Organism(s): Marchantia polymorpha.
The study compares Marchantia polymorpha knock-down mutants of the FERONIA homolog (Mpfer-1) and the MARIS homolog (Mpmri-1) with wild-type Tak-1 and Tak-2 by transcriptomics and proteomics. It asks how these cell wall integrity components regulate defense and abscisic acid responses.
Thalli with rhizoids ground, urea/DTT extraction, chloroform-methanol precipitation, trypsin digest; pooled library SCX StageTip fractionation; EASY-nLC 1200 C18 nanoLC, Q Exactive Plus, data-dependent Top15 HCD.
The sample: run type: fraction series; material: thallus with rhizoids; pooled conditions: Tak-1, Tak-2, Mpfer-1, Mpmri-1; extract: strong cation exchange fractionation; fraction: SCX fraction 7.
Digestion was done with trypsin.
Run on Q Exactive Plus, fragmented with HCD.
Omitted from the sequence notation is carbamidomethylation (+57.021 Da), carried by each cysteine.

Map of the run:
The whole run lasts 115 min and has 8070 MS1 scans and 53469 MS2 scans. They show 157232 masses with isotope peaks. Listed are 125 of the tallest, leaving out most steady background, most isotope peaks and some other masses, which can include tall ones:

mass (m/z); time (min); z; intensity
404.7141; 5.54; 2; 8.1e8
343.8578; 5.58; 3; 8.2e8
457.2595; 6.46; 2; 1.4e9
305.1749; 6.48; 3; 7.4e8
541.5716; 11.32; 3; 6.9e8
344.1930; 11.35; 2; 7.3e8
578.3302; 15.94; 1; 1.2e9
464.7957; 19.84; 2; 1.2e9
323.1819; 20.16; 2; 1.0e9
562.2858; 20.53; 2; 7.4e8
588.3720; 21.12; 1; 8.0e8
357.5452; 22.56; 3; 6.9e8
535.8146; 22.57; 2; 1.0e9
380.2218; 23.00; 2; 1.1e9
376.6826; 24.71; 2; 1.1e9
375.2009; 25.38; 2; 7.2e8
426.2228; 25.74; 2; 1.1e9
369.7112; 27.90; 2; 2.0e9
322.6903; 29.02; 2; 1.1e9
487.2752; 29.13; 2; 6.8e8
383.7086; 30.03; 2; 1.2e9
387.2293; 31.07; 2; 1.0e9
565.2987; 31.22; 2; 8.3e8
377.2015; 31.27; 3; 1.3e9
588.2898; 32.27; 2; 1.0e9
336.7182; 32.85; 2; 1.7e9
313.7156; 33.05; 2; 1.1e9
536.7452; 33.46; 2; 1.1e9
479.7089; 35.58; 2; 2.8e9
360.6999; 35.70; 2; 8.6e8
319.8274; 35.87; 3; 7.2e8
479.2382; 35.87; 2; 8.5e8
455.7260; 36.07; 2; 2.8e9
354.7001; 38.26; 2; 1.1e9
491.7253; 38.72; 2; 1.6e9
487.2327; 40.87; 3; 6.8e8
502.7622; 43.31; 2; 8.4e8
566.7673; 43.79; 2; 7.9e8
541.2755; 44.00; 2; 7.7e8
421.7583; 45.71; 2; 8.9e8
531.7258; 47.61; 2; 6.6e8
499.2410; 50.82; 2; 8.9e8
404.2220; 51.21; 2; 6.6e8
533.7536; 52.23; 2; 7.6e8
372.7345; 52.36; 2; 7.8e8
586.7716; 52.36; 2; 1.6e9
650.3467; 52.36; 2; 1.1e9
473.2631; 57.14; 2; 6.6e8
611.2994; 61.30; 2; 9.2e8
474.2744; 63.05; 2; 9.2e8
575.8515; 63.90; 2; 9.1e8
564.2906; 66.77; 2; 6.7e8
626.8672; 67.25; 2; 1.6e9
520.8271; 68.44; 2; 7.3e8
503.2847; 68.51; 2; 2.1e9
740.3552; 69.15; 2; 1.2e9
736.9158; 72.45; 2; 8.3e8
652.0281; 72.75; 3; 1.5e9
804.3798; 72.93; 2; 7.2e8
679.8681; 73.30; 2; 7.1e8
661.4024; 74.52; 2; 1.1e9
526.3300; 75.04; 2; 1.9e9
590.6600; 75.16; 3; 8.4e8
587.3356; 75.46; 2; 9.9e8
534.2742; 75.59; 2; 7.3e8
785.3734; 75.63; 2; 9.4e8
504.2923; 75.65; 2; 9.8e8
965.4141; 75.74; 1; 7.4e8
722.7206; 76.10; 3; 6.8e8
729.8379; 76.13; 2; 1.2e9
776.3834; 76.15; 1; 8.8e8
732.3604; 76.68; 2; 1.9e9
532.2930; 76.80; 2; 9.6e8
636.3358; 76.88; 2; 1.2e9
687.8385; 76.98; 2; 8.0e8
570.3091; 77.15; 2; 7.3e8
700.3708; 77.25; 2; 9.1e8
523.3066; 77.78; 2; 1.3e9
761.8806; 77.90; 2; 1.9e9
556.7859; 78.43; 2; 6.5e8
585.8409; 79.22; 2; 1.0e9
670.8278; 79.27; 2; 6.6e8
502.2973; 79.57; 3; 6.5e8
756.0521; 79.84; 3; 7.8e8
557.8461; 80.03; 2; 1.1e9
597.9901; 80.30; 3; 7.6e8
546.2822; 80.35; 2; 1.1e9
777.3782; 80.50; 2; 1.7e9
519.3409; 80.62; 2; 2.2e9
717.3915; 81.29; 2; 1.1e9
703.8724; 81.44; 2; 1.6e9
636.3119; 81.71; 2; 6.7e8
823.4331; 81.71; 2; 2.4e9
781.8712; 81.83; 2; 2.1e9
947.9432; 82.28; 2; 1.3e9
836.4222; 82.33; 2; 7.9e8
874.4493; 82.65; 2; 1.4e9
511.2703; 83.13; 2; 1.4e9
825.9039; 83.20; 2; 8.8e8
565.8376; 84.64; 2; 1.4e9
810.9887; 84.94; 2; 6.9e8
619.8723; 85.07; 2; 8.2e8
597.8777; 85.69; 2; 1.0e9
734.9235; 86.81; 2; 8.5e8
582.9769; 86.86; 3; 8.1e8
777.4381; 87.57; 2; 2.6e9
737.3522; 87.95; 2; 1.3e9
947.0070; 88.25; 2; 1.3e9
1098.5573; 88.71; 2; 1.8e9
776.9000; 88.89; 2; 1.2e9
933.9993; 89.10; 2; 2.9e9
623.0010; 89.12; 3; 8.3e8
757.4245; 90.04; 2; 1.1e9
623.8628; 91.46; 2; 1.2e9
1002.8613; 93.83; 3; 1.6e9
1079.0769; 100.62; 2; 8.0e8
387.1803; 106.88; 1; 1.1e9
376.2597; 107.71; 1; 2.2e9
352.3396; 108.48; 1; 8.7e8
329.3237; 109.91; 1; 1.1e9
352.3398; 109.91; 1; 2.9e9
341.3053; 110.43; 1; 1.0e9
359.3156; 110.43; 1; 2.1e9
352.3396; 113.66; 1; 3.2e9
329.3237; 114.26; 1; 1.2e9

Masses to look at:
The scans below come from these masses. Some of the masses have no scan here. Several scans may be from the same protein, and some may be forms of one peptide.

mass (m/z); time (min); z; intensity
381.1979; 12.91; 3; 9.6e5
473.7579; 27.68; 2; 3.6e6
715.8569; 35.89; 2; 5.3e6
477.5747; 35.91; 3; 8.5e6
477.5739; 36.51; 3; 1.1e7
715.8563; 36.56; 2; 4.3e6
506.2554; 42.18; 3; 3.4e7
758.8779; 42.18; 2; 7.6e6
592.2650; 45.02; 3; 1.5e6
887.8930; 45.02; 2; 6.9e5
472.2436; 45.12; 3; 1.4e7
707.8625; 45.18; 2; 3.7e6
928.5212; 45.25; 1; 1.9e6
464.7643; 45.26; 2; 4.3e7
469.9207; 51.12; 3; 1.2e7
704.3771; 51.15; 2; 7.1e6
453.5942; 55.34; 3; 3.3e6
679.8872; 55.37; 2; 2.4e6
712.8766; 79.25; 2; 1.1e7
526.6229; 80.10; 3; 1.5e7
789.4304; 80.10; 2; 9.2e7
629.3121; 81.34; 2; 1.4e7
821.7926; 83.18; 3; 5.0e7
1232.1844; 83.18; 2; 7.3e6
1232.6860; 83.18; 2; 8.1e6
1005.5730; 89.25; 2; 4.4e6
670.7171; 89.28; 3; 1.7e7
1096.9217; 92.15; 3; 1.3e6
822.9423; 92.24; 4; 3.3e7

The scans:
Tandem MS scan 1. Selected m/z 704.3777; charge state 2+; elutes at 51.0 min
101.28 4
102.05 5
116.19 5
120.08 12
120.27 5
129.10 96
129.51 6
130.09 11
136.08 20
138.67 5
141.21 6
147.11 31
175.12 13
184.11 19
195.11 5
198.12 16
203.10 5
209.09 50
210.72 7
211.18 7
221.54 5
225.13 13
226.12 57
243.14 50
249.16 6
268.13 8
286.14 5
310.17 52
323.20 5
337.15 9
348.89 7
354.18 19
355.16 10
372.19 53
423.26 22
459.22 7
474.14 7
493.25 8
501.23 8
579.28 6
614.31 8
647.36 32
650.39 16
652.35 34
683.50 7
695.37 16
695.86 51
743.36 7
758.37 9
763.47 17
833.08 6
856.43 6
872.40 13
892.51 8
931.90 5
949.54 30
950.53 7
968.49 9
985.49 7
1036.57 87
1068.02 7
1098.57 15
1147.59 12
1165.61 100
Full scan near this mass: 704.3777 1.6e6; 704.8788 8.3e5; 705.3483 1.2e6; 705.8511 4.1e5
Best candidate: NKESGEINILYK
Probability: 99%
Other possibilities: none
Source protein: Sigma 54 modulation/S30EA ribosomal protein C-terminal domain-containing protein (AXG93_1513s1140, A0A176W9G9)
Assignments: y10 1165.61; y1-H2O 129.10; y9 1036.57; b2-NH3 226.12; b3 372.19; y2 310.17; parent-NH3 2+ 695.86; b2 243.14; y11 2+ 647.36; y1 147.11; y8 949.54; y3 423.26; imm(Y) 136.08; b3-H2O 354.18; y6 763.47; parent-H2O 2+ 695.37; y5 650.39; b10 1098.57; b8 872.40; b2-H2O 225.13; y10-H2O 1147.59; y1-NH3 130.09; b3-NH3 355.16; b7 758.37; y7 892.51; b9 2+ 493.25; b9 985.49; b4 459.22; imm(E) 102.05

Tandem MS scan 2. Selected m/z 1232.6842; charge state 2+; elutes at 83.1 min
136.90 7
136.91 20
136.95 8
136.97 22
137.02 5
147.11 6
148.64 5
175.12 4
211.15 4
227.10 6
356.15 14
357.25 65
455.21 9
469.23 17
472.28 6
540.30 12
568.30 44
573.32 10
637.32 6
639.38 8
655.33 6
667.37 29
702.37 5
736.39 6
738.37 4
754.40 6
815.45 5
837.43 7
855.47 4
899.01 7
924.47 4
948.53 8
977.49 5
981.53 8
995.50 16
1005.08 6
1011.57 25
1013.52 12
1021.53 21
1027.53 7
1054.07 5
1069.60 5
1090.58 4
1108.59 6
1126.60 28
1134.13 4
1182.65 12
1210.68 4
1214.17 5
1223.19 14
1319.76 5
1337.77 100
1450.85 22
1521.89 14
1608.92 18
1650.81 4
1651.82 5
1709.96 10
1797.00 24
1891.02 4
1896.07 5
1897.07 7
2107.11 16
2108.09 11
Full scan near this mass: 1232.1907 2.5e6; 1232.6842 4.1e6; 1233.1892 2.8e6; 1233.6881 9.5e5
Best candidate: VPEELVSTSALPTKPVLETDPLK selected as M+1
Probability: 99%
Other possibilities: none
Source protein: Glucose-6-phosphate isomerase (Mp_7g05790, A0AAF6BWJ8)
Assignments: y12 1337.77; y3 357.25; b5 568.30; b6 667.37; b11 1126.60; y9 1011.57; y17 1797.00; y13 1450.85; y15 1608.92; internal-PEEL 469.23; b20 2107.11; b10-H2O 995.50; internal-PEE 356.15; y14 1521.89; parent-H2O 2+ 1223.19; a5 540.30; b10 1013.52; y22 2+ 1182.65; y5 573.32; y16 1709.96; b4 455.21; b8-H2O 837.43; y17 2+ 899.01; y18 13C 1897.07; y4 472.28; y1 147.11; internal-PEELVS 655.33; b11-H2O 1108.59; b7 754.40; y19 2+ 1005.08; b7-H2O 736.39; internal-PE 227.10; y6 702.37; y18 1896.07; y12-H2O 1319.76; y7 815.45; b20 2+ 1054.07; y20 2+ 1069.60; b9-H2O 924.47; b18 1891.02; internal-LP 211.15; y21 2+ 1134.13

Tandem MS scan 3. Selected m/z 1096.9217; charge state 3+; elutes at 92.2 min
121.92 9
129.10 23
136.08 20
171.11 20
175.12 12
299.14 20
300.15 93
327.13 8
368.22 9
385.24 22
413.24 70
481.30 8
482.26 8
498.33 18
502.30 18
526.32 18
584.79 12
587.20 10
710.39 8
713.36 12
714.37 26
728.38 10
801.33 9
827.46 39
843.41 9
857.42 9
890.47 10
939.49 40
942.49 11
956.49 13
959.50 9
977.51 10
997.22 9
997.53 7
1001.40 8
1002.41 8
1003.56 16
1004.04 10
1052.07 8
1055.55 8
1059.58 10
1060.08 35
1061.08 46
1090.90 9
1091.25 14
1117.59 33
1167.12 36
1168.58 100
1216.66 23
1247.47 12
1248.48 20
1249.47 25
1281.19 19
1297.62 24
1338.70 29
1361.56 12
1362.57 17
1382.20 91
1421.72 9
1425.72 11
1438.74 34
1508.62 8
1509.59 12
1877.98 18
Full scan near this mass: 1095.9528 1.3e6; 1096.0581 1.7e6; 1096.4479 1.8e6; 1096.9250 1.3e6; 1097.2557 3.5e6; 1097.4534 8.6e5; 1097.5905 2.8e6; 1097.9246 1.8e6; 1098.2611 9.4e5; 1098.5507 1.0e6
Best candidate: IGELLSDEVVDLKPILEKEPEDLPDEVVR
Probability: 99%
Other possibilities: none
Source protein: Sigma 54 modulation/S30EA ribosomal protein C-terminal domain-containing protein (AXG93_1513s1140, A0A176W9G9)
Assignments: y10 1168.58; b3 300.15; y24 2+ 1382.20; b4 413.24; b19 2+ 1061.08; y16 2+ 939.49; y7 827.46; y20 2+ 1167.12; y18 2+ 1060.08; y25 2+ 1438.74; y19 2+ 1117.59; y23 2+ 1338.70; y6 714.37; y11 1297.62; y21 2+ 1216.66; a4 385.24; b2 171.11; y22 2+ 1281.19; a5 498.33; y4 502.30; b5 526.32; y16 1877.98; parent-NH3 3+ 1091.25; b9 956.49; y10 2+ 584.79; y12 2+ 713.36; y1 175.12; y8 942.49; y12 1425.72; b7 728.38; b8 857.42; parent-H2O 3+ 1090.90; b19-H2O 2+ 1052.07; b10 1055.55

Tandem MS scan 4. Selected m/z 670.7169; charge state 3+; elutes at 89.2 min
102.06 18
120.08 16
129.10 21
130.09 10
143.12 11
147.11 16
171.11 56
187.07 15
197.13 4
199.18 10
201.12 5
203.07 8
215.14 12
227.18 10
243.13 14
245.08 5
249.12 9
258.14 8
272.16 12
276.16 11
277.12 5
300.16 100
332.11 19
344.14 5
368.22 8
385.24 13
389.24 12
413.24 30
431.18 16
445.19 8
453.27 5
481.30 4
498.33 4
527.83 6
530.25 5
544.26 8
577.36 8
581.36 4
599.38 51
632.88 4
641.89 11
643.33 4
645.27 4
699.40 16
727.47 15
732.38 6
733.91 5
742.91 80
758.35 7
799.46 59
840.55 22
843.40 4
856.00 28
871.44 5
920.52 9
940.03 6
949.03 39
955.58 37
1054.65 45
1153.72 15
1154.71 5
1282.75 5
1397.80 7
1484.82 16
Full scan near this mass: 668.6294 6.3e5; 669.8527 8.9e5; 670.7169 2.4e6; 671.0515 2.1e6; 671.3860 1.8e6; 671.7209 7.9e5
Against scan 3, this peptide measures about 1278.61 Da lighter. Shared peaks include scan 3's b2, b3 and b4. Moved by the same mass, divided by the ion's charge: scan 3's y12 to 147.11 (y1 here), y16 to 599.38 (y5 here), y20 2+ to 527.83 (y9 2+ here), y21 2+ to 577.36 (y10 2+ here), y22 2+ to 641.89 (y11 2+ here).
Best candidate: IGELLSDEVVDLKPILEK
Probability: 99%
Other possibilities: none
Source protein: Sigma 54 modulation/S30EA ribosomal protein C-terminal domain-containing protein (AXG93_1513s1140, A0A176W9G9)
Assignments: b3 300.16; y13 2+ 742.91; y14 2+ 799.46; b2 171.11; y5 599.38; y9 1054.65; y17 2+ 949.03; y8 955.58; b4 413.24; y15 2+ 856.00; y7 840.55; y1-H2O 129.10; internal-SDE 332.11; imm(E) 102.06; y12 2+ 699.40; y1 147.11; internal-SDEV 431.18; y13 1484.82; internal-GE 187.07; y6 727.47; y10 1153.72; internal-EL 243.13; a4 385.24; y3 389.24; a3 272.16; internal-EL-CO 215.14; y11 2+ 641.89; a2 143.12; y2 276.16; internal-LL 227.18; internal-LL-CO 199.18; y1-NH3 130.09; y16 2+ 920.52; y10 2+ 577.36; internal-LSDE 445.19; y2-H2O 258.14; internal-SD 203.07; y12 1397.80; y9 2+ 527.83; y17-H2O 2+ 940.03; y11 1282.75; internal-DE 245.08; internal-PILE 453.27; y13-H2O 2+ 733.91; internal-LS 201.12; internal-DEV 344.14; y5-H2O 581.36; y11-H2O 2+ 632.88

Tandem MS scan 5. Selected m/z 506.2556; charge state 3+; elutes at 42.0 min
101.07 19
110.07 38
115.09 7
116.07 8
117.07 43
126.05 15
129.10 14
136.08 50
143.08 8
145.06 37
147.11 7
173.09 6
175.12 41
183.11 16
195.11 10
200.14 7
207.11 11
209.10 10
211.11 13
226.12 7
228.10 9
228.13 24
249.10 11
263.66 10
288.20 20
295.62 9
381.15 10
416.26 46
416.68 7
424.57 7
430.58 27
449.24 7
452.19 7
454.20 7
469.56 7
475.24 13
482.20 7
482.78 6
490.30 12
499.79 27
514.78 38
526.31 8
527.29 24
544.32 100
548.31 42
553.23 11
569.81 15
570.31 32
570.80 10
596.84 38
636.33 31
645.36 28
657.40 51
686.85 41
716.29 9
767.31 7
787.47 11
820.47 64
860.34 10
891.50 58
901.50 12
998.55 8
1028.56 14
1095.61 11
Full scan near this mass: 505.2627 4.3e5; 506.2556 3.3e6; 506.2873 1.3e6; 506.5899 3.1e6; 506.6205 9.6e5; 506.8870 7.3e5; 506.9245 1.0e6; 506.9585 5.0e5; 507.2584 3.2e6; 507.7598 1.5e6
Best candidate: GSTDQHAYIQQLR
Probability: 99%
Other possibilities: none
Source protein: Glucose-6-phosphate isomerase (Mp_7g05790, A0AAF6BWJ8)
Assignments: y4 544.32; y6 820.47; y7 891.50; y5 657.40; imm(Y) 136.08; y3 416.26; a2 117.07; y11 2+ 686.85; y1 175.12; y8 2+ 514.78; imm(H) 110.07; b2 145.06; y9-NH3 2+ 570.31; y10 2+ 636.33; y4-NH3 527.29; y2 288.20; imm(Q) 101.07; y8 1028.56; internal-DQH 381.15; b8 860.34; internal-HA 209.10; b3-H2O 228.10; y4-H2O 526.31; internal-TDQH 482.20; internal-DQHA 452.19

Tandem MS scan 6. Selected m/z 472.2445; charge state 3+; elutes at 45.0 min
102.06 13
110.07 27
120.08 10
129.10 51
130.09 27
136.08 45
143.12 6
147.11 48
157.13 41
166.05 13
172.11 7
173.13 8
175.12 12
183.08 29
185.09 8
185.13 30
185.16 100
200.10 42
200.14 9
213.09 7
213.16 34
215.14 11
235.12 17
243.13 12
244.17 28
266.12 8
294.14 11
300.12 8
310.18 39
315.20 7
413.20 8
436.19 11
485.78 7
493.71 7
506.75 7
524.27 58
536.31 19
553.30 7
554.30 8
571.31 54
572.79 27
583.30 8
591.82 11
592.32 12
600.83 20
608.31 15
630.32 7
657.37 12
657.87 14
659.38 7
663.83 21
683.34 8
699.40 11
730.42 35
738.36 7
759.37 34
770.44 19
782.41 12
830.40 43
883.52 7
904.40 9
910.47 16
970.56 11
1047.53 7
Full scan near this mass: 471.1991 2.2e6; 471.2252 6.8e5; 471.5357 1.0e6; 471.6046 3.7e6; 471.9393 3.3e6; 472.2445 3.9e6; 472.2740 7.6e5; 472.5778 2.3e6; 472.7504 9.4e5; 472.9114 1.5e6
Best candidate: AQAPHQVEMIYK
Probability: 99%
Other possibilities: none
Source protein: Glucose-6-phosphate isomerase (Mp_7g05790, A0AAF6BWJ8)
Assignments: y8 2+ 524.27; y1-H2O 129.10; y1 147.11; imm(Y) 136.08; b2 200.10; y2 310.18; b2-NH3 183.08; y9 2+ 572.79; imm(H) 110.07; y1-NH3 130.09; y11-NH3 2+ 663.83; y7 910.47; y10 2+ 608.31; imm(E) 102.06; y6 782.41; y4 554.30; y5 683.34; y8 1047.53; a2 172.11

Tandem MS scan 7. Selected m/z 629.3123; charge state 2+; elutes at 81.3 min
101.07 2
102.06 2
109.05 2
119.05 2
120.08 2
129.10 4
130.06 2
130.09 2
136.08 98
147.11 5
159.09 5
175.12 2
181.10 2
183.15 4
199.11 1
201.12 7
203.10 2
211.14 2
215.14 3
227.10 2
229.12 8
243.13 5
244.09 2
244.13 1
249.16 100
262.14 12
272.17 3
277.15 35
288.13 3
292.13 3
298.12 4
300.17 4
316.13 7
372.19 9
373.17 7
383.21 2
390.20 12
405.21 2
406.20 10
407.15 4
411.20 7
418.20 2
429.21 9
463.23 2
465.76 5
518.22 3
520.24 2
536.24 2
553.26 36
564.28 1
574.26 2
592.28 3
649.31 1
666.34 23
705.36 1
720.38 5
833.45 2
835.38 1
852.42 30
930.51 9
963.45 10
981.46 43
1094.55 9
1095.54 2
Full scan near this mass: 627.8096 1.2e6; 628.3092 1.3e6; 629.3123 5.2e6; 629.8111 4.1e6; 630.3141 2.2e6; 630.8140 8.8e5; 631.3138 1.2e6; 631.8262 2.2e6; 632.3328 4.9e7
Best candidate: YLEWLYQDK
Probability: 99%
Other possibilities: none
Source protein: Glucose-6-phosphate isomerase (Mp_7g05790, A0AAF6BWJ8)
Assignments: a2 249.16; imm(Y) 136.08; y7 981.46; y4 553.26; b2 277.15; y6 852.42; y5 666.34; y3 390.20; y2 262.14; b3 406.20; y7-H2O 963.45; y8 1094.55; internal-LEW 429.21; y3-H2O 372.19; y3-NH3 373.17; internal-EW 316.13; internal-LEW-H2O 411.20; imm(W) 159.09; internal-LE 243.13; y1 147.11; internal-WL 300.17; internal-YQD 407.15; y1-H2O 129.10; internal-EW-H2O 298.12; b4 592.28; internal-YQ 292.13; internal-EW-CO 288.13; internal-LE-CO 215.14; internal-WL-CO 272.17; y1-NH3 130.09; internal-WLY 463.23; internal-QD 244.09; internal-LYQ 405.21; imm(Q) 101.07; internal-LYQD 520.24; b4-H2O 574.26; imm(E) 102.06; y4-NH3 536.24; y6-NH3 2+ 418.20; a4 564.28; b5 705.36; y2-H2O 244.13; y5-NH3 649.31

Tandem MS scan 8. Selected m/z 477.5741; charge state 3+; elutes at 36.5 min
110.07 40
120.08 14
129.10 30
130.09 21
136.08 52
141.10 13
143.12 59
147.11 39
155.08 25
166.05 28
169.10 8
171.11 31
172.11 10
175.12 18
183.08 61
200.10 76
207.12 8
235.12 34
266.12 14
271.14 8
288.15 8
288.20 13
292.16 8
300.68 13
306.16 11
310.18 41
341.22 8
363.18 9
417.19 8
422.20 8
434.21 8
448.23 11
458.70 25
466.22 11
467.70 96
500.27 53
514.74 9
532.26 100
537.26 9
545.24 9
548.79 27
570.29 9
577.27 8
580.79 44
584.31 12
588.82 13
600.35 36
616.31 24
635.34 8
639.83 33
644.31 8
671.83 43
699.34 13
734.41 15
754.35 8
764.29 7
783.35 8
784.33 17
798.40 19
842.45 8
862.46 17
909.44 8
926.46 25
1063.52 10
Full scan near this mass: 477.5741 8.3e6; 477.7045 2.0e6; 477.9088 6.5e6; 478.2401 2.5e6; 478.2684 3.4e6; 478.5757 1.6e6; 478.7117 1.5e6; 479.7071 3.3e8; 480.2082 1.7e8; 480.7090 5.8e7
Against scan 6, this peptide measures about 15.99 Da heavier. Shared peaks include scan 6's b2, y1 and y2. Moved by the same mass: scan 6's y4 to 570.29, y5 to 699.34, y6 to 798.40, y7 to 926.46, y8 to 1063.52.
Best candidate: AQAPHQVEM[Oxidation]IYK
Probability: 99%
Other possibilities: none
Source protein: Glucose-6-phosphate isomerase (Mp_7g05790, A0AAF6BWJ8)
Assignments: y8 2+ 532.26; b2 200.10; b2-NH3 183.08; y8-CH4SO 2+ 500.27; imm(Y) 136.08; y9 2+ 580.79; y11-NH3 2+ 671.83; y2 310.18; imm(H) 110.07; y1 147.11; internal-PH 235.12; y1-H2O 129.10; y9-CH4SO 2+ 548.79; y7 926.46; y10 2+ 616.31; y1-NH3 130.09; y6 798.40; y7-CH4SO 862.46; y6-CH4SO 734.41; internal-HQ 266.12; y5 699.34; internal-AP-CO 141.10; y10-CH4SO 2+ 584.31; internal-APH 306.16; y8 1063.52; a2 172.11; internal-PHQ 363.18; y4 570.29; y7-NH3 909.44; b3 271.14; internal-QAPH 434.21; y5-CH4SO 635.34; internal-AP 169.10; y2-H2O 292.16; internal-PH-CO 207.12

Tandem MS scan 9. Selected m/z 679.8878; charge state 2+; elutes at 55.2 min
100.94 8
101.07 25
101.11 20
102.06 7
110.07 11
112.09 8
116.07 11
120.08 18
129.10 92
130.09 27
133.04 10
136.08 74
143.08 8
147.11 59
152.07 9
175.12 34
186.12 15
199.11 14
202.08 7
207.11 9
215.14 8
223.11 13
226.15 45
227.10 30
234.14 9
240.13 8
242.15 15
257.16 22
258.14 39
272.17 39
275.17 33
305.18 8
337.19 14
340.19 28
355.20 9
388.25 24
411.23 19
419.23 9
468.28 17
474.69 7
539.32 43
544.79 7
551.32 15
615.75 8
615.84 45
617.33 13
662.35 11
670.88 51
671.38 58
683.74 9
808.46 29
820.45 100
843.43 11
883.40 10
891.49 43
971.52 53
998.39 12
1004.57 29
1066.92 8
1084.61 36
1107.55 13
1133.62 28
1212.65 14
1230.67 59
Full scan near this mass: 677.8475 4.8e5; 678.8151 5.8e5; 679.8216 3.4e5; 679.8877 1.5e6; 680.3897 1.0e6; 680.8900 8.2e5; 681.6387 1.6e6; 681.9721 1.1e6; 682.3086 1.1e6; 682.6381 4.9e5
Best candidate: KPELAPTAYLQK
Probability: 99%
Other possibilities: none
Source protein: Glucose-6-phosphate isomerase (Mp_7g05790, A0AAF6BWJ8)
Assignments: y7 820.45; y1-H2O 129.10; imm(Y) 136.08; y11 1230.67; y1 147.11; parent-NH3 2+ 671.38; b9 971.52; parent-H2O 2+ 670.88; y11 2+ 615.84; b2 226.15; b5 539.32; y8 891.49; y2-NH3 258.14; b10 1084.61; y2 275.17; internal-PE 227.10; y9 1004.57; y10 1133.62; internal-PEL 340.19; y1-NH3 130.09; imm(Q) 101.07; y3 388.25; y2-H2O 257.16; a1 101.11; internal-PELA 411.23; b4 468.28; internal-LQ 242.15; y4 551.32; b3-H2O 337.19; b11 1212.65; internal-PT 199.11; b3 355.20; imm(E) 102.06

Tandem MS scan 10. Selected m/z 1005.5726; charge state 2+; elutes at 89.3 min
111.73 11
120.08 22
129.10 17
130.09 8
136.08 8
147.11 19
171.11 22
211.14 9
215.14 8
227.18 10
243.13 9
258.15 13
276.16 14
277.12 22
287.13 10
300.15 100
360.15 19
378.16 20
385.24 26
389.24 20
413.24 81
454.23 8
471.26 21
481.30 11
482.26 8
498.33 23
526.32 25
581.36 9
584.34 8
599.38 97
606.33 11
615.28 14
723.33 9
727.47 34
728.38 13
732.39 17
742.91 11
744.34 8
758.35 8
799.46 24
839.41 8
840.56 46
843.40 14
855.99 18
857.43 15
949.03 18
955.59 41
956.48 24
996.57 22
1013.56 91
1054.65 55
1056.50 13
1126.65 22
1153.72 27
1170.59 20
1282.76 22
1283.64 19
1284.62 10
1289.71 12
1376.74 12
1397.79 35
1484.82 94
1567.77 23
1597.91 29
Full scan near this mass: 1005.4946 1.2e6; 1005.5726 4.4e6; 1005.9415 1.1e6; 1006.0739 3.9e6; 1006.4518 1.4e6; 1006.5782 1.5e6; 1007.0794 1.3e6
Same neutral mass as scan 4, in a different charge state and at about the same time. Shared peaks include scan 4's y10, y11, y12, y13, y13 2+, y14 2+, y15 2+ and y17 2+.
Best candidate: IGELLSDEVVDLKPILEK
Probability: 99%
Other possibilities: none
Source protein: Sigma 54 modulation/S30EA ribosomal protein C-terminal domain-containing protein (AXG93_1513s1140, A0A176W9G9)
Assignments: b3 300.15; y5 599.38; y13 1484.82; b4 413.24; y9 1054.65; y7 840.56; y8 955.59; y12 1397.79; y6 727.47; y14 1597.91; y10 1153.72; a4 385.24; b5 526.32; y14 2+ 799.46; b9 956.48; a5 498.33; b2 171.11; y11 1282.76; parent-H2O 2+ 996.57; y3 389.24; b11 1170.59; y1 147.11; y15 2+ 855.99; y17 2+ 949.03; y1-H2O 129.10; b8 857.43; y2 276.16; y2-H2O 258.15; b7 728.38; y13 2+ 742.91; internal-LL 227.18; internal-PI 211.14; internal-EL 243.13; y5-H2O 581.36; b8-H2O 839.41; y1-NH3 130.09; internal-EL-CO 215.14

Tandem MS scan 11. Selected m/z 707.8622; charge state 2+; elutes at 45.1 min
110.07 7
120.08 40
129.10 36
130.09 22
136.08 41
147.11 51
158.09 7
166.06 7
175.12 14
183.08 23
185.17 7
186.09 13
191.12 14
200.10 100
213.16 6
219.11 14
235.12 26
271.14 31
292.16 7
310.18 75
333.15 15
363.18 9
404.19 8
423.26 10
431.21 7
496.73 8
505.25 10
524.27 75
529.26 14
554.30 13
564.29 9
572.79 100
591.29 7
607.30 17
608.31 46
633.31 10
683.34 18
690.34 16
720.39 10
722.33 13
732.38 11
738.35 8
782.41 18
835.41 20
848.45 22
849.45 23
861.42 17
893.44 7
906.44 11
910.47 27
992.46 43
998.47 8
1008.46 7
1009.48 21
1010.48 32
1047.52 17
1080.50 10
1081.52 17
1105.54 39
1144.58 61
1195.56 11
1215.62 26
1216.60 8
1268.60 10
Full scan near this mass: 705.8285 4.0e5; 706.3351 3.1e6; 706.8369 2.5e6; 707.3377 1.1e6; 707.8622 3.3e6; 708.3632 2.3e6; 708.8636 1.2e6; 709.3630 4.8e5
The same neutral mass as scan 6, in a different charge state and at about the same time. Shared peaks include scan 6's y4, y5, y6, y7, y8, y8 2+, y9 2+ and y10 2+.
Best candidate: AQAPHQVEMIYK
Probability: 99%
Other possibilities: none
Source protein: Glucose-6-phosphate isomerase (Mp_7g05790, A0AAF6BWJ8)
Assignments: y9 2+ 572.79; b2 200.10; y2 310.18; y8 2+ 524.27; y9 1144.58; y1 147.11; y10 2+ 608.31; b9 992.46; imm(Y) 136.08; b10 1105.54; y1-H2O 129.10; b3 271.14; y7 910.47; internal-PH 235.12; y10 1215.62; b2-NH3 183.08; y1-NH3 130.09; y5 683.34; y6 782.41; y8 1047.52; b8 861.42; y4 554.30; internal-PHQVEM 722.33; b7 732.38; b6 633.31; b11 1268.60; y3 423.26; b5 505.25; y9-NH3 2+ 564.29; internal-PHQ 363.18; b9 2+ 496.73; y7-NH3 893.44; b8 2+ 431.21; imm(H) 110.07; internal-PHQVE 591.29; y2-H2O 292.16
Likely co-fragmented peptide: FANACGAITTTER (2+, m/z 706.33): y1 175.12; b2 219.11; b3 333.15; b4 404.19; y5 607.30; y6 720.39

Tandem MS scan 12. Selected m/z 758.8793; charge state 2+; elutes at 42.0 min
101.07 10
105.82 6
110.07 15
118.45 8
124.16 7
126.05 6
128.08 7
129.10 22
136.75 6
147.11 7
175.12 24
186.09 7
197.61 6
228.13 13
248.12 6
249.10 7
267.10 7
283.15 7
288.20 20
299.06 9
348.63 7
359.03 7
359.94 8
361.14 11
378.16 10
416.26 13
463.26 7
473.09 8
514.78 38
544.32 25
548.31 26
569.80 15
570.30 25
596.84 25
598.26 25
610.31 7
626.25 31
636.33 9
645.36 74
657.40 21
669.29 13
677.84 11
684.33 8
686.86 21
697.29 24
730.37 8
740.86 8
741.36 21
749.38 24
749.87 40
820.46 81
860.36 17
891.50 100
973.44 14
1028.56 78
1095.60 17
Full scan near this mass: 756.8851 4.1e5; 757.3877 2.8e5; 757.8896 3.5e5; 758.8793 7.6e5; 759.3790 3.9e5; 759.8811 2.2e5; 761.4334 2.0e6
The same neutral mass as scan 5, at another charge and at about the same time. The peaks in common include scan 5's y4, y5, y6, y7, y8, y8 2+, y10 2+ and y11 2+.
Best candidate: GSTDQHAYIQQLR
Probability: 99%
Other possibilities: none
Source protein: Glucose-6-phosphate isomerase (Mp_7g05790, A0AAF6BWJ8)
Assignments: y7 891.50; y6 820.46; y8 1028.56; parent-H2O 2+ 749.87; y8 2+ 514.78; b6 626.25; y9-NH3 2+ 570.30; y4 544.32; a6 598.26; y1 175.12; b7 697.29; y5 657.40; y11 2+ 686.86; y2 288.20; b8 860.36; imm(H) 110.07; b9 973.44; a7 669.29; y3 416.26; b4 361.14; y11-H2O 2+ 677.84; imm(Q) 101.07; y10 2+ 636.33; y12 2+ 730.37

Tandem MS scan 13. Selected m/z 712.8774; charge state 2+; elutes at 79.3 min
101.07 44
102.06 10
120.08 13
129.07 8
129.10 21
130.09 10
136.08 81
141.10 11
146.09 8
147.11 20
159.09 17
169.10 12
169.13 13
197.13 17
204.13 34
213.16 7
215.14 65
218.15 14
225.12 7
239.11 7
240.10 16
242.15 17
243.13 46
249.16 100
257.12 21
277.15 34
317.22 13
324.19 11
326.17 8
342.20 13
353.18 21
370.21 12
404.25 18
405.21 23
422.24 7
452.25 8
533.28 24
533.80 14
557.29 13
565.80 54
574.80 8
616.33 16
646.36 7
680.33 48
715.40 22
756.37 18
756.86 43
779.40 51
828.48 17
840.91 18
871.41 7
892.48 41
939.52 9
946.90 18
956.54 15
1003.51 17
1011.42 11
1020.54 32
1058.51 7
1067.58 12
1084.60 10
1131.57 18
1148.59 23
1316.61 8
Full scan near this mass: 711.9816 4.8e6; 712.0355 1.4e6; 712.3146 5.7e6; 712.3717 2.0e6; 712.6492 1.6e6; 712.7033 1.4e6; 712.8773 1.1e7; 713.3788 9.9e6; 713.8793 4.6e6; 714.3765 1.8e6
Best candidate: YLQQLVM[Oxidation]ESLGK
Probability: 99%
Other possibilities: none
Source protein: Glucose-6-phosphate isomerase (Mp_7g05790, A0AAF6BWJ8)
Assignments: a2 249.16; imm(Y) 136.08; y10-H2O 2+ 565.80; y7 779.40; y6 680.33; imm(Q) 101.07; y8 892.48; b2 277.15; y2 204.13; y9 1020.54; b3 405.21; y10 1148.59; y7-CH4SO 715.40; y1-H2O 129.10; internal-QQ 257.12; y1 147.11; y4 404.25; y10-NH3 1131.57; internal-LQ 242.15; y8-CH4SO 828.48; y9-NH3 1003.51; y6-CH4SO 616.33; y9-CH4SO 956.54; y3 317.22; internal-LQQ 370.21; imm(E) 102.06; y10-CH4SO 1084.60; y1-NH3 130.09; y10 2+ 574.80; b5 646.36; internal-LV 213.16

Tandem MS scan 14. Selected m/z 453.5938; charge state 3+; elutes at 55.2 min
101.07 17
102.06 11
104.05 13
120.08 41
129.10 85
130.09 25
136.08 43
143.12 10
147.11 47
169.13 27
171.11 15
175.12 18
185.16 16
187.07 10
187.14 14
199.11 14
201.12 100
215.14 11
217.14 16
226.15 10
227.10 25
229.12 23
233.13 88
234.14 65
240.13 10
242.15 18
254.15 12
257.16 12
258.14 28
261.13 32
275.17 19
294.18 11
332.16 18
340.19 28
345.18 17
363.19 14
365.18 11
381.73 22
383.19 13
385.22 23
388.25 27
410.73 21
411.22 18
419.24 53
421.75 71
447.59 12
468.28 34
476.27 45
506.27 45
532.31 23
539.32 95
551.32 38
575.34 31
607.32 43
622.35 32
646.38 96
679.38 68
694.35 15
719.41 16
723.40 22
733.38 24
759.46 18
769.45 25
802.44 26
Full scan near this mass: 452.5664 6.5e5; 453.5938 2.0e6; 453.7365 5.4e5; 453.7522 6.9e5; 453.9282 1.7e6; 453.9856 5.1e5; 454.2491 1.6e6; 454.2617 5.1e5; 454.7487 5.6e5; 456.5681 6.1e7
Same neutral mass as scan 9, at another charge and at about the same time. The peaks in common include that scan's b2, b4, b5, y1, y2, y3 and y4.
Best candidate: KPELAPTAYLQK
Probability: 99%
Other possibilities: none
Source protein: Glucose-6-phosphate isomerase (Mp_7g05790, A0AAF6BWJ8)
Assignments: b5 539.32; y1-H2O 129.10; y1 147.11; imm(Y) 136.08; y4 551.32; b4 468.28; y5 622.35; y2-NH3 258.14; internal-PEL 340.19; y3 388.25; y7-H2O 802.44; y1-NH3 130.09; y6 723.40; y7 2+ 410.73; y2 275.17; internal-PELA 411.22; imm(Q) 101.07; b7-H2O 719.41; parent-H2O 3+ 447.59; y2-H2O 257.16; imm(E) 102.06; b2 226.15

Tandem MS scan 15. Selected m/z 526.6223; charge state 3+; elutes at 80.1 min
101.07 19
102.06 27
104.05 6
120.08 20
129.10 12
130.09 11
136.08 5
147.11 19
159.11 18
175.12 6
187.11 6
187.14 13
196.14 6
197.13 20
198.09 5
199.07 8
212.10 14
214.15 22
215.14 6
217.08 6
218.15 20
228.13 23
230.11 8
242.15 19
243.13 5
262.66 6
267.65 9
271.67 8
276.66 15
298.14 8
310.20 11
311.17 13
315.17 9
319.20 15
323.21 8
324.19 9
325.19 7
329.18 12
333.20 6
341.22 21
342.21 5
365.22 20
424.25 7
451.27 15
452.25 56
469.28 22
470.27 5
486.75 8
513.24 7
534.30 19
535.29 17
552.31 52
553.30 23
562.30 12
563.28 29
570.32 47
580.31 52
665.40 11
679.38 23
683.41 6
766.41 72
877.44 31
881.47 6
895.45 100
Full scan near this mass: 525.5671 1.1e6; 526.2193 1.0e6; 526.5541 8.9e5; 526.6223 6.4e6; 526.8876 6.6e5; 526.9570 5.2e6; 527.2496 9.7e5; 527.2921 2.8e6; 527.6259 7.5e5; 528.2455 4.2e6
Best candidate: QIVQTIESVQSFAK
Probability: 99%
Other possibilities: none
Source protein: Glucose-6-phosphate isomerase (Mp_7g05790, A0AAF6BWJ8)
Assignments: y8 895.45; y7 766.41; y4 452.25; y5 580.31; b5-H2O 552.31; b5 570.32; y8-H2O 877.44; y5-NH3 563.28; imm(E) 102.06; b5-NH3 553.30; internal-VQ 228.13; y6 679.38; b4 469.28; a2 214.15; b3 341.22; imm(F) 120.08; y3 365.22; y2 218.15; internal-TI-H2O 197.13; b2 242.15; a1 101.07; y1 147.11; internal-SV-CO 159.11; b4-H2O 451.27; internal-QT-H2O 212.10; internal-TI-CO 187.14; internal-VQT-H2O 311.17; y1-H2O 129.10; y5-H2O 562.30; internal-VQT 329.18; y1-NH3 130.09; b6-H2O 665.40; internal-SVQ 315.17; b3-NH3 324.19; internal-QT 230.11; internal-ES-H2O 199.07; b3-H2O 323.21; internal-SV 187.11; internal-TI 215.14; b6 683.41; b8-H2O 881.47; internal-ES 217.08; internal-IE 243.13

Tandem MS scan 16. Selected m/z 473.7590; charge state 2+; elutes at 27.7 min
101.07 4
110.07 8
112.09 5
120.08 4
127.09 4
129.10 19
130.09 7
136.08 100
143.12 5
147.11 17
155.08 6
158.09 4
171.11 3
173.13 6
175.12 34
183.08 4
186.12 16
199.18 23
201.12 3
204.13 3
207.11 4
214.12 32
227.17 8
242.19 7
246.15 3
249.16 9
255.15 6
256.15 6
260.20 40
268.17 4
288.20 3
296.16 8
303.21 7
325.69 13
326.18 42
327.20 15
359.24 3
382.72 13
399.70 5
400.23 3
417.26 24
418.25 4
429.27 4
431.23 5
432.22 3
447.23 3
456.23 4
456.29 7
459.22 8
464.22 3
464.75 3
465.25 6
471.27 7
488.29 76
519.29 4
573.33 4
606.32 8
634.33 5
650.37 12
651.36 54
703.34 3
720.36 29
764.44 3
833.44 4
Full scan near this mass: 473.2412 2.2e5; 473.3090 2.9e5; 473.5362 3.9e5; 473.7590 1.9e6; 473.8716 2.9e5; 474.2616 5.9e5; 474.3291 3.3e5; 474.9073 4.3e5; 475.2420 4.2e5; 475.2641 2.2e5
Best candidate: [Gln->pyro-Glu]-QALYANKR
Probability: 99%
Other possibilities: none
Source protein: Glucose-6-phosphate isomerase (Mp_7g05790, A0AAF6BWJ8)
Assignments: imm(Y) 136.08; y4 488.29; y5 651.36; y5 2+ 326.18; y1 175.12; y3 417.26; y6 2+ 382.72; b4 459.22; b3 296.16; y4-NH3 471.27; y2 303.21; a2 155.08; parent-NH3 2+ 465.25; y5-NH3 634.33; a4 431.23; imm(R-NH3) 112.09; y1-NH3 158.09; a3 268.17; b2 183.08; imm(Q) 101.07; parent-H2O 2+ 464.75; y3-NH3 400.23; y6 764.44

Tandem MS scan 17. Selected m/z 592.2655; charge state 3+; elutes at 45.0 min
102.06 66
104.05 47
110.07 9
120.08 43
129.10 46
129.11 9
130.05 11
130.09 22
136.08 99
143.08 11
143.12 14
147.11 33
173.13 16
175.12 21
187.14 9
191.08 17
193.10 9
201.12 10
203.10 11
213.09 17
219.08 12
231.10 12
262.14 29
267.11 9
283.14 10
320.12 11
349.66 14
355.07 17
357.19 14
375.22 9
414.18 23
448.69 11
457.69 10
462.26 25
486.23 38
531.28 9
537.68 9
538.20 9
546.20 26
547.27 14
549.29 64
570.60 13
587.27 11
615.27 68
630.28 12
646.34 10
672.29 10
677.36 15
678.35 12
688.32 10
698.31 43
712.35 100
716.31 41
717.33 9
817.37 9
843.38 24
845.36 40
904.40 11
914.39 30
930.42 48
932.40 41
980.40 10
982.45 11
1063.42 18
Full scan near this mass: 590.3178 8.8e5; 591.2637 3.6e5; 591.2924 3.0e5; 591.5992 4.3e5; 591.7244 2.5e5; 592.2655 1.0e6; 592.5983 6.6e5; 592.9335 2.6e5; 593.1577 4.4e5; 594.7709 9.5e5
Best candidate: RAEEETESMYSSIDK
Probability: 99%
Other possibilities: none
Source protein: Sigma 54 modulation/S30EA ribosomal protein C-terminal domain-containing protein (AXG93_1513s1140, A0A176W9G9)
Assignments: y6 712.35; imm(Y) 136.08; b5 615.27; imm(E) 102.06; y5 549.29; y8 930.42; imm(M) 104.05; y1-H2O 129.10; b6-H2O 698.31; b8 932.40; b6 716.31; b7 845.36; b4 486.23; y1 147.11; b8-H2O 914.39; y2 262.14; y4 462.26; y7 843.38; b7-H2O 2+ 414.18; y1-NH3 130.09; b9 1063.42; internal-ET-H2O 213.09; internal-SM-CO 191.08; internal-SI-CO 173.13; b6-H2O 2+ 349.66; b3 357.19; internal-SM 219.08; internal-ET 231.10; a8 904.40; internal-ET-CO 203.10; a5 587.27; b8-H2O 2+ 457.69; internal-SI 201.12; a6 688.32; a7 817.37; a1 129.11; y5-H2O 531.28; y3 375.22

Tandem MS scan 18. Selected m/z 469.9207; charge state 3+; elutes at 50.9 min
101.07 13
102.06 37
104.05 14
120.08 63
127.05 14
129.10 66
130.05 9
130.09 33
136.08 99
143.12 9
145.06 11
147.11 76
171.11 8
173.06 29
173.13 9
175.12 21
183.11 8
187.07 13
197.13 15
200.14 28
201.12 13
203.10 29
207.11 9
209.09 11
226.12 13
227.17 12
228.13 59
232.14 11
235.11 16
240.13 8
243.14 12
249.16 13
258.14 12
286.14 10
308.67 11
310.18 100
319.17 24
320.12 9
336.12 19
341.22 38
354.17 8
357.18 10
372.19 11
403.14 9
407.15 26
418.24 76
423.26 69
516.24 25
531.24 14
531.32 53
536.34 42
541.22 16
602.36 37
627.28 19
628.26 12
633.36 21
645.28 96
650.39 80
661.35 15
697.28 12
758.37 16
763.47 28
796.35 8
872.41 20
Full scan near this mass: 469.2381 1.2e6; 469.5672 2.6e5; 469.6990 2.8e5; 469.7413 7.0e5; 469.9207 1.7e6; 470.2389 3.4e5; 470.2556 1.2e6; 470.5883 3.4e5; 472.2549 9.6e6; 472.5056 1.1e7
The same neutral mass as scan 1, in a different charge state and at about the same time. The peaks in common include scan 1's b3, b7, b8, y1, y2, y3, y5 and y6.
Best candidate: NKESGEINILYK
Probability: 99%
Other possibilities: none
Source protein: Sigma 54 modulation/S30EA ribosomal protein C-terminal domain-containing protein (AXG93_1513s1140, A0A176W9G9)
Assignments: y2 310.18; imm(Y) 136.08; b6 645.28; y5 650.39; y1 147.11; y3 423.26; y1-H2O 129.10; internal-IN 228.13; y4 536.34; internal-INI 341.22; imm(E) 102.06; y1-NH3 130.09; internal-IN-CO 200.14; y6 763.47; b5 516.24; y5-NH3 633.36; b8 872.41; b6-H2O 627.28; b7 758.37; internal-SG-H2O 127.05; b2-NH3 226.12; internal-GE 187.07; internal-KE 258.14; b2 243.14; b6-NH3 628.26; internal-IL 227.17; internal-SG 145.06; b3 372.19; internal-EIN 357.18; internal-ESGE 403.14; internal-KE-H2O 240.13; b3-H2O 354.17

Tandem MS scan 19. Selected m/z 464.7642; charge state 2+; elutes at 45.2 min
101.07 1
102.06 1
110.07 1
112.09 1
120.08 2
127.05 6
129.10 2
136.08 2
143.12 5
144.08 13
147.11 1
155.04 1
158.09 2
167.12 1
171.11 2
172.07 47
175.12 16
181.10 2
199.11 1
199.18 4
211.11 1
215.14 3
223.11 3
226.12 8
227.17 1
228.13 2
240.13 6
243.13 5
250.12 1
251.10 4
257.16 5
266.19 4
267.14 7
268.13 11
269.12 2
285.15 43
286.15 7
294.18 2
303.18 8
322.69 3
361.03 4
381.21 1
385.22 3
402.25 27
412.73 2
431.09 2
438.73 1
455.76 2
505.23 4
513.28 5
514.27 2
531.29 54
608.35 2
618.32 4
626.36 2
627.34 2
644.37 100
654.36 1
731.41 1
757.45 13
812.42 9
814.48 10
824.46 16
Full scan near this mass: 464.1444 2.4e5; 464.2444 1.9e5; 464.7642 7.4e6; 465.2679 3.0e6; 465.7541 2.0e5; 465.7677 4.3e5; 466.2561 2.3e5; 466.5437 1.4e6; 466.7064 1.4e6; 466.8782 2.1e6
Best candidate: NGLLEVQR
Probability: 99%
Other possibilities: none
Source protein: Glucose-6-phosphate isomerase (Mp_7g05790, A0AAF6BWJ8)
Assignments: y5 644.37; y4 531.29; b2 172.07; b3 285.15; y3 402.25; y1 175.12; y6 757.45; a2 144.08; b3-NH3 268.13; y7 814.48; y2 303.18; y2-NH3 286.15; b3-H2O 267.14; internal-LE 243.13; a3 257.16; y4-H2O 513.28; internal-GL-CO 143.12; internal-LL-CO 199.18; y5 2+ 322.69; y3-NH3 385.22; internal-LE-CO 215.14; internal-GL 171.11; y5-NH3 627.34; internal-VQ 228.13; parent-H2O 2+ 455.76; y4-NH3 514.27; y1-NH3 158.09; imm(Q) 101.07; internal-LL 227.17; imm(E) 102.06; b2-NH3 155.04; imm(R-NH3) 112.09; b4-NH3 381.21

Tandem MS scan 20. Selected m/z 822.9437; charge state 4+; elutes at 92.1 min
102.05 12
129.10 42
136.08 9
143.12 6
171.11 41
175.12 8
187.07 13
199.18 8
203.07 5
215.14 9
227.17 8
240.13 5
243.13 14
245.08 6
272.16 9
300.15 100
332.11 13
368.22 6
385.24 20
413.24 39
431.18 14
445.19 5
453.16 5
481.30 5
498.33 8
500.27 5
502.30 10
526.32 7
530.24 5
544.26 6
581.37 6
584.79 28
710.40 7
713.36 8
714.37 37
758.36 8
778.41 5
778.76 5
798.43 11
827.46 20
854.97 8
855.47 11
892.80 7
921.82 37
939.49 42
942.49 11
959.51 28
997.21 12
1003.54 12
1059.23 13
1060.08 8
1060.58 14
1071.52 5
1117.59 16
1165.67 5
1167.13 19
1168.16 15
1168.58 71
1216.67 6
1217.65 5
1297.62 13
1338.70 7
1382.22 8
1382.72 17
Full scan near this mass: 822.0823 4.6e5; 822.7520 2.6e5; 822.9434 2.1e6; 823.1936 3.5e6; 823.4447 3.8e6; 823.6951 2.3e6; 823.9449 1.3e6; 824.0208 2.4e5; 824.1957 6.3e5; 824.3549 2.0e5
The same neutral mass as scan 3, at another charge and at about the same time. The peaks in common include scan 3's y12 2+, y16 2+, y18 2+, y19 2+, y20 2+, y21 2+, y23 2+ and y24 2+.
Best candidate: IGELLSDEVVDLKPILEKEPEDLPDEVVR
Probability: 99%
Other possibilities: none
Source protein: Sigma 54 modulation/S30EA ribosomal protein C-terminal domain-containing protein (AXG93_1513s1140, A0A176W9G9)
Assignments: b3 300.15; y10 1168.58; y16 2+ 939.49; b2 171.11; b4 413.24; y24 3+ 921.82; y6 714.37; y10 2+ 584.79; y25 3+ 959.51; y7 827.46; a4 385.24; y20 2+ 1167.13; y24 2+ 13C 1382.72; y19 2+ 1117.59; internal-SDEV 431.18; y18 2+ 13C 1060.58; internal-EL 243.13; y28 3+ 1059.23; y11 1297.62; internal-GE 187.07; internal-SDE 332.11; y26 3+ 997.21; imm(E) 102.05; y17 2+ 1003.54; y8 942.49; y4 502.30; a3 272.16; internal-EL-CO 215.14; y18 2+ 1060.08; a5 498.33; internal-LL-CO 199.18; y12 2+ 713.36; internal-LL 227.17; y24 2+ 1382.22; y1 175.12; internal-PILEKE 710.40; y23 3+ 892.80; b5 526.32; y23 2+ 1338.70; a2 143.12; internal-PILEK 581.37; y21 2+ 1216.67; internal-DE 245.08; internal-LSDE 445.19; internal-SD 203.07; y20 3+ 778.41; y9 1071.52; internal-LEKE 500.27

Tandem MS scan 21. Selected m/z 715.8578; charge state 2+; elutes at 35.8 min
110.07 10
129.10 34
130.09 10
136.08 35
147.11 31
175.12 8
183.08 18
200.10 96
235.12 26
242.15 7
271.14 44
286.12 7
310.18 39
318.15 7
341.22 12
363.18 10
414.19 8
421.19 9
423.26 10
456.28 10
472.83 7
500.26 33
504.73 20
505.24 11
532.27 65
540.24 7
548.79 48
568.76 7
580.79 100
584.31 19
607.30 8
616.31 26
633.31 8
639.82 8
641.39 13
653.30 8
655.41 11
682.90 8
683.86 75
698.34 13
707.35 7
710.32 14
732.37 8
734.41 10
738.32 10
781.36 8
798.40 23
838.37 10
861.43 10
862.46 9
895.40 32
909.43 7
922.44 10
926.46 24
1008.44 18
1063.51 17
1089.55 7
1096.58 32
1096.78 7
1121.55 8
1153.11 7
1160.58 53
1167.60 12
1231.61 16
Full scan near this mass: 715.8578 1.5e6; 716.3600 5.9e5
The same neutral mass as scan 8, in a different charge state. The peaks in common include that scan's y1, y2, y6, y7, y8, y8 2+, y9 2+ and y10 2+.
Best candidate: AQAPHQVEM[Oxidation]IYK
Probability: 99%
Other possibilities: none
Source protein: Glucose-6-phosphate isomerase (Mp_7g05790, A0AAF6BWJ8)
Assignments: y9 2+ 580.79; b2 200.10; parent-CH4SO 2+ 683.86; y8 2+ 532.27; y9 1160.58; y9-CH4SO 2+ 548.79; b3 271.14; y2 310.18; imm(Y) 136.08; y1-H2O 129.10; y8-CH4SO 2+ 500.26; y1 147.11; y10 2+ 616.31; internal-PH 235.12; y7 926.46; y6 798.40; b9 2+ 504.73; y10-CH4SO 2+ 584.31; b2-NH3 183.08; b9 1008.44; y8 1063.51; y10 1231.61; b5 505.24; b8 861.43; imm(H) 110.07; y1-NH3 130.09; y6-CH4SO 734.41; y3 423.26; internal-PHQ 363.18; y7-CH4SO 862.46; y10-H2O 2+ 607.30; b10 1121.55; b6 633.31; b7 732.37; y7-NH3 909.43; parent-NH3 2+ 707.35

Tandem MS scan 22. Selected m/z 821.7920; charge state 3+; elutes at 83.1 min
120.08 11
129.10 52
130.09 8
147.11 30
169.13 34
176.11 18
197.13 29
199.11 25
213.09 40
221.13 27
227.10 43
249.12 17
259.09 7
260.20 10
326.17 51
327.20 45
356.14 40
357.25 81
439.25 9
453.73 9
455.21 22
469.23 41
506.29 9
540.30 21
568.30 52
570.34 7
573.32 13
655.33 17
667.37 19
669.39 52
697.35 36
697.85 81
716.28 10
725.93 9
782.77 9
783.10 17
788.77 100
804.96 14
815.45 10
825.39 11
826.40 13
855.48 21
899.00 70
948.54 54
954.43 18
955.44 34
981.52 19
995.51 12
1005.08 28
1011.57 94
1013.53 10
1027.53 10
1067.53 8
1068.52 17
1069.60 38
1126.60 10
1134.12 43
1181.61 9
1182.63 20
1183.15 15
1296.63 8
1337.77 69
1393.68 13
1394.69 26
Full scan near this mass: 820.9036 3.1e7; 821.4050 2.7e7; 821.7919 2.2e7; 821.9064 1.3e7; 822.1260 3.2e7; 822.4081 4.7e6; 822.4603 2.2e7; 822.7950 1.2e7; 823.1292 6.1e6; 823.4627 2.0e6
Best candidate: VPEELVSTSALPTKPVLETDPLK
Probability: 99%
Other possibilities: none
Source protein: Glucose-6-phosphate isomerase (Mp_7g05790, A0AAF6BWJ8)
Assignments: y22 3+ 788.77; y9 1011.57; y3 357.25; y17 2+ 899.00; y12 1337.77; y18 2+ 948.54; y1-H2O 129.10; y12 2+ 669.39; b5 568.30; b3 326.17; internal-PTK 327.20; y21 2+ 1134.12; internal-PE 227.10; internal-PEEL 469.23; internal-PEE 356.14; internal-DP 213.09; y20 2+ 1069.60; a2 169.13; y1 147.11; b2 197.13; y19 2+ 1005.08; internal-PT 199.11; b4 455.21; a5 540.30; y16 2+ 855.48; b6 667.37; internal-PEELVS 655.33; y15 2+ 804.96; y5 573.32; b10-H2O 995.51; y2 260.20; y7 815.45; b11 1126.60; internal-PVLE 439.25; y13 2+ 725.93; y9 2+ 506.29; y1-NH3 130.09; y10 2+ 570.34; internal-EE 259.09

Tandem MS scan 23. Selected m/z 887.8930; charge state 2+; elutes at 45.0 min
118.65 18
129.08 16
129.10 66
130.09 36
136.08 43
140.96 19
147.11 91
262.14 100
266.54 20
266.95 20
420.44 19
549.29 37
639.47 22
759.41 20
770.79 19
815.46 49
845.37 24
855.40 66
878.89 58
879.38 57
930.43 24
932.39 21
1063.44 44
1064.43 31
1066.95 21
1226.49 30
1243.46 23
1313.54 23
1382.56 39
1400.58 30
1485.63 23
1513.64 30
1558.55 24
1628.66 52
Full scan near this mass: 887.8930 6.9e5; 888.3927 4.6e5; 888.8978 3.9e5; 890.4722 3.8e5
The same neutral mass as scan 17, at another charge and at about the same time. Recurring here: scan 17's b7, b8, y1, y2, y5 and y8.
Best candidate: RAEEETESMYSSIDK
Probability: 99%
Other possibilities: none
Source protein: Sigma 54 modulation/S30EA ribosomal protein C-terminal domain-containing protein (AXG93_1513s1140, A0A176W9G9)
Assignments: y2 262.14; y1 147.11; y1-H2O 129.10; parent-H2O 2+ 878.89; parent-NH3 2+ 879.38; b14 1628.66; b9 1063.44; imm(Y) 136.08; b12-H2O 1382.56; y5 549.29; y1-NH3 130.09; b12 1400.58; b10 1226.49; b13 1513.64; y8 930.43; b7 845.37; b11 1313.54; b8 932.39

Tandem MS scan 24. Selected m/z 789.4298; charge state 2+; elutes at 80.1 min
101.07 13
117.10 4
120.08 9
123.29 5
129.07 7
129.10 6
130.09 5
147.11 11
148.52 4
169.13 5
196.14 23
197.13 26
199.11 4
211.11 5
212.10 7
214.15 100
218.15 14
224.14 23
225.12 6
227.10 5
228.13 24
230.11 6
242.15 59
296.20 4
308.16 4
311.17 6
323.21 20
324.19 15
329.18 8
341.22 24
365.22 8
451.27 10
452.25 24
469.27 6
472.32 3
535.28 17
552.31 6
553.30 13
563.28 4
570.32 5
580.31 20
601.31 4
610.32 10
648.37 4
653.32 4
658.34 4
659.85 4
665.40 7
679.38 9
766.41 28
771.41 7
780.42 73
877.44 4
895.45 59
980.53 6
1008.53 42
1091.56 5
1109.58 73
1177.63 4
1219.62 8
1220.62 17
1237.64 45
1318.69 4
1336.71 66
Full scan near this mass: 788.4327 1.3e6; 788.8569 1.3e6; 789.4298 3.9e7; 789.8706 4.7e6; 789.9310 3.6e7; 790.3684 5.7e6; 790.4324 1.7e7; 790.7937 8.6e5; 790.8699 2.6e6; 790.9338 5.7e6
The same neutral mass as scan 15, in a different charge state and at about the same time. The peaks in common include that scan's y1, y2, y3, y4, y5, y6, y7 and y8.
Best candidate: QIVQTIESVQSFAK
Probability: 99%
Other possibilities: none
Source protein: Glucose-6-phosphate isomerase (Mp_7g05790, A0AAF6BWJ8)
Assignments: a2 214.15; parent-H2O 2+ 780.42; y10 1109.58; y12 1336.71; y8 895.45; b2 242.15; y11 1237.64; y9 1008.53; y7 766.41; b3 341.22; internal-VQ 228.13; y4 452.25; b2-H2O 224.14; b3-H2O 323.21; y5 580.31; y11-NH3 1220.62; b3-NH3 324.19; y2 218.15; b5-NH3 553.30; a1 101.07; y1 147.11; b4-H2O 451.27; y11-H2O 2+ 610.32; imm(F) 120.08; y6 679.38; y3 365.22; internal-VQT 329.18; y11-H2O 1219.62; b6-H2O 665.40; internal-QT-H2O 212.10; b5-H2O 552.31; y1-H2O 129.10; b4 469.27; internal-QT 230.11; b2-NH3 225.12; internal-VQT-H2O 311.17; y10-H2O 1091.56; b5 570.32; y1-NH3 130.09; y12-H2O 2+ 659.85; y12-H2O 1318.69; y8-H2O 877.44; y5-NH3 563.28

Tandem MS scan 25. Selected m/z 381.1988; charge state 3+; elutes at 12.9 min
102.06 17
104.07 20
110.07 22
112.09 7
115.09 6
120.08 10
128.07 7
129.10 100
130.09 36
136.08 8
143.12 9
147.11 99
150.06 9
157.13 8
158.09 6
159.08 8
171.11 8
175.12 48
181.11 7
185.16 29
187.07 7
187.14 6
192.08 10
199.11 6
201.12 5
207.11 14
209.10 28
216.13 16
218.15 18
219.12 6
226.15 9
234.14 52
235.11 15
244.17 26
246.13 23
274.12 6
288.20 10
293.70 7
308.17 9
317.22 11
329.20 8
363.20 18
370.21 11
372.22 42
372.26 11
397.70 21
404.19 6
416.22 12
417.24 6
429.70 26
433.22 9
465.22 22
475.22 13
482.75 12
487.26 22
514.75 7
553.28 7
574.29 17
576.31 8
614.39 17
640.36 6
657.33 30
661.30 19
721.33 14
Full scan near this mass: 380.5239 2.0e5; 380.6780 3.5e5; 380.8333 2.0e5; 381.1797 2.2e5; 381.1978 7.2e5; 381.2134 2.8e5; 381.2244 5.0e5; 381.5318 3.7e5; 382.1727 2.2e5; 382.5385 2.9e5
Best candidate: IVAHM[Oxidation]VANDR
Probability: 99%
Other possibilities: none
Source protein: Glucose-6-phosphate isomerase (Mp_7g05790, A0AAF6BWJ8)
Assignments: y1 175.12; y6-CH4SO 657.33; a2 185.16; y7 2+ 429.70; y8 2+ 465.22; imm(H) 110.07; y7-CH4SO 2+ 397.70; y5 574.29; y6 721.33; y4 475.22; y9-CH4SO 2+ 482.75; y8-CH4SO 2+ 433.22; y9 2+ 514.75; imm(R-NH3) 112.09; y3 404.19; y1-NH3 158.09

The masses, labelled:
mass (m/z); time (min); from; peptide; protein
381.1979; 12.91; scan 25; IVAHM[Oxidation]VANDR; Glucose-6-phosphate isomerase (A0AAF6BWJ8)
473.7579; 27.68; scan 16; [Gln->pyro-Glu]-QALYANKR; Glucose-6-phosphate isomerase (A0AAF6BWJ8)
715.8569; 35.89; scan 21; AQAPHQVEM[Oxidation]IYK; Glucose-6-phosphate isomerase (A0AAF6BWJ8)
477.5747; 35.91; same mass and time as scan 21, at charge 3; AQAPHQVEM[Oxidation]IYK; Glucose-6-phosphate isomerase (A0AAF6BWJ8)
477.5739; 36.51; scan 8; AQAPHQVEM[Oxidation]IYK; Glucose-6-phosphate isomerase (A0AAF6BWJ8)
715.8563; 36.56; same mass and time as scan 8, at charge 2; AQAPHQVEM[Oxidation]IYK; Glucose-6-phosphate isomerase (A0AAF6BWJ8)
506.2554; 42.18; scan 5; GSTDQHAYIQQLR; Glucose-6-phosphate isomerase (A0AAF6BWJ8)
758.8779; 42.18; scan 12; GSTDQHAYIQQLR; Glucose-6-phosphate isomerase (A0AAF6BWJ8)
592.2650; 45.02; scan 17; RAEEETESMYSSIDK; Sigma 54 modulation/S30EA ribosomal protein C-terminal domain-containing protein (A0A176W9G9)
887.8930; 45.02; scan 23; RAEEETESMYSSIDK; Sigma 54 modulation/S30EA ribosomal protein C-terminal domain-containing protein (A0A176W9G9)
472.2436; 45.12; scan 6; AQAPHQVEMIYK; Glucose-6-phosphate isomerase (A0AAF6BWJ8)
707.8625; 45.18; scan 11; AQAPHQVEMIYK; Glucose-6-phosphate isomerase (A0AAF6BWJ8)
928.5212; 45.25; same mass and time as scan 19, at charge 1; NGLLEVQR; Glucose-6-phosphate isomerase (A0AAF6BWJ8)
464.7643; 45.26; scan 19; NGLLEVQR; Glucose-6-phosphate isomerase (A0AAF6BWJ8)
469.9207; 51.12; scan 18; NKESGEINILYK; Sigma 54 modulation/S30EA ribosomal protein C-terminal domain-containing protein (A0A176W9G9)
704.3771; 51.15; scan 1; NKESGEINILYK; Sigma 54 modulation/S30EA ribosomal protein C-terminal domain-containing protein (A0A176W9G9)
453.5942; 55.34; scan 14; KPELAPTAYLQK; Glucose-6-phosphate isomerase (A0AAF6BWJ8)
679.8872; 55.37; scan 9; KPELAPTAYLQK; Glucose-6-phosphate isomerase (A0AAF6BWJ8)
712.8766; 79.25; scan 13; YLQQLVM[Oxidation]ESLGK; Glucose-6-phosphate isomerase (A0AAF6BWJ8)
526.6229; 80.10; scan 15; QIVQTIESVQSFAK; Glucose-6-phosphate isomerase (A0AAF6BWJ8)
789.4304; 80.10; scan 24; QIVQTIESVQSFAK; Glucose-6-phosphate isomerase (A0AAF6BWJ8)
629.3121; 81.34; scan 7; YLEWLYQDK; Glucose-6-phosphate isomerase (A0AAF6BWJ8)
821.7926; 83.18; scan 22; VPEELVSTSALPTKPVLETDPLK; Glucose-6-phosphate isomerase (A0AAF6BWJ8)
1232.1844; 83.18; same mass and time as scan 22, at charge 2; VPEELVSTSALPTKPVLETDPLK; Glucose-6-phosphate isomerase (A0AAF6BWJ8)
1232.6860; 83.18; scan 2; VPEELVSTSALPTKPVLETDPLK selected as M+1; Glucose-6-phosphate isomerase (A0AAF6BWJ8)
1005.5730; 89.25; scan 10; IGELLSDEVVDLKPILEK; Sigma 54 modulation/S30EA ribosomal protein C-terminal domain-containing protein (A0A176W9G9)
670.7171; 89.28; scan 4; IGELLSDEVVDLKPILEK; Sigma 54 modulation/S30EA ribosomal protein C-terminal domain-containing protein (A0A176W9G9)
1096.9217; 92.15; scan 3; IGELLSDEVVDLKPILEKEPEDLPDEVVR; Sigma 54 modulation/S30EA ribosomal protein C-terminal domain-containing protein (A0A176W9G9)
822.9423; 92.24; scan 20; IGELLSDEVVDLKPILEKEPEDLPDEVVR; Sigma 54 modulation/S30EA ribosomal protein C-terminal domain-containing protein (A0A176W9G9)

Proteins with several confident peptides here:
- Scans 1, 3, 4, 10, 17, 18, 20 and 23: 4 peptides of Sigma 54 modulation/S30EA ribosomal protein C-terminal domain-containing protein (AXG93_1513s1140, A0A176W9G9). These scans cover residues 169-183, 214-242 and 272-283 of its 311 residues.
- Scans 2, 5, 6, 7, 8, 9, 11, 12, 13, 14, 15, 16, 19, 21, 22, 24 and 25: 10 peptides of Glucose-6-phosphate isomerase (Mp_7g05790, A0AAF6BWJ8). These scans cover residues 80-102, 107-115, 171-196, 285-292, 414-425, 445-457, 501-508 and 593-614 of its 662 residues.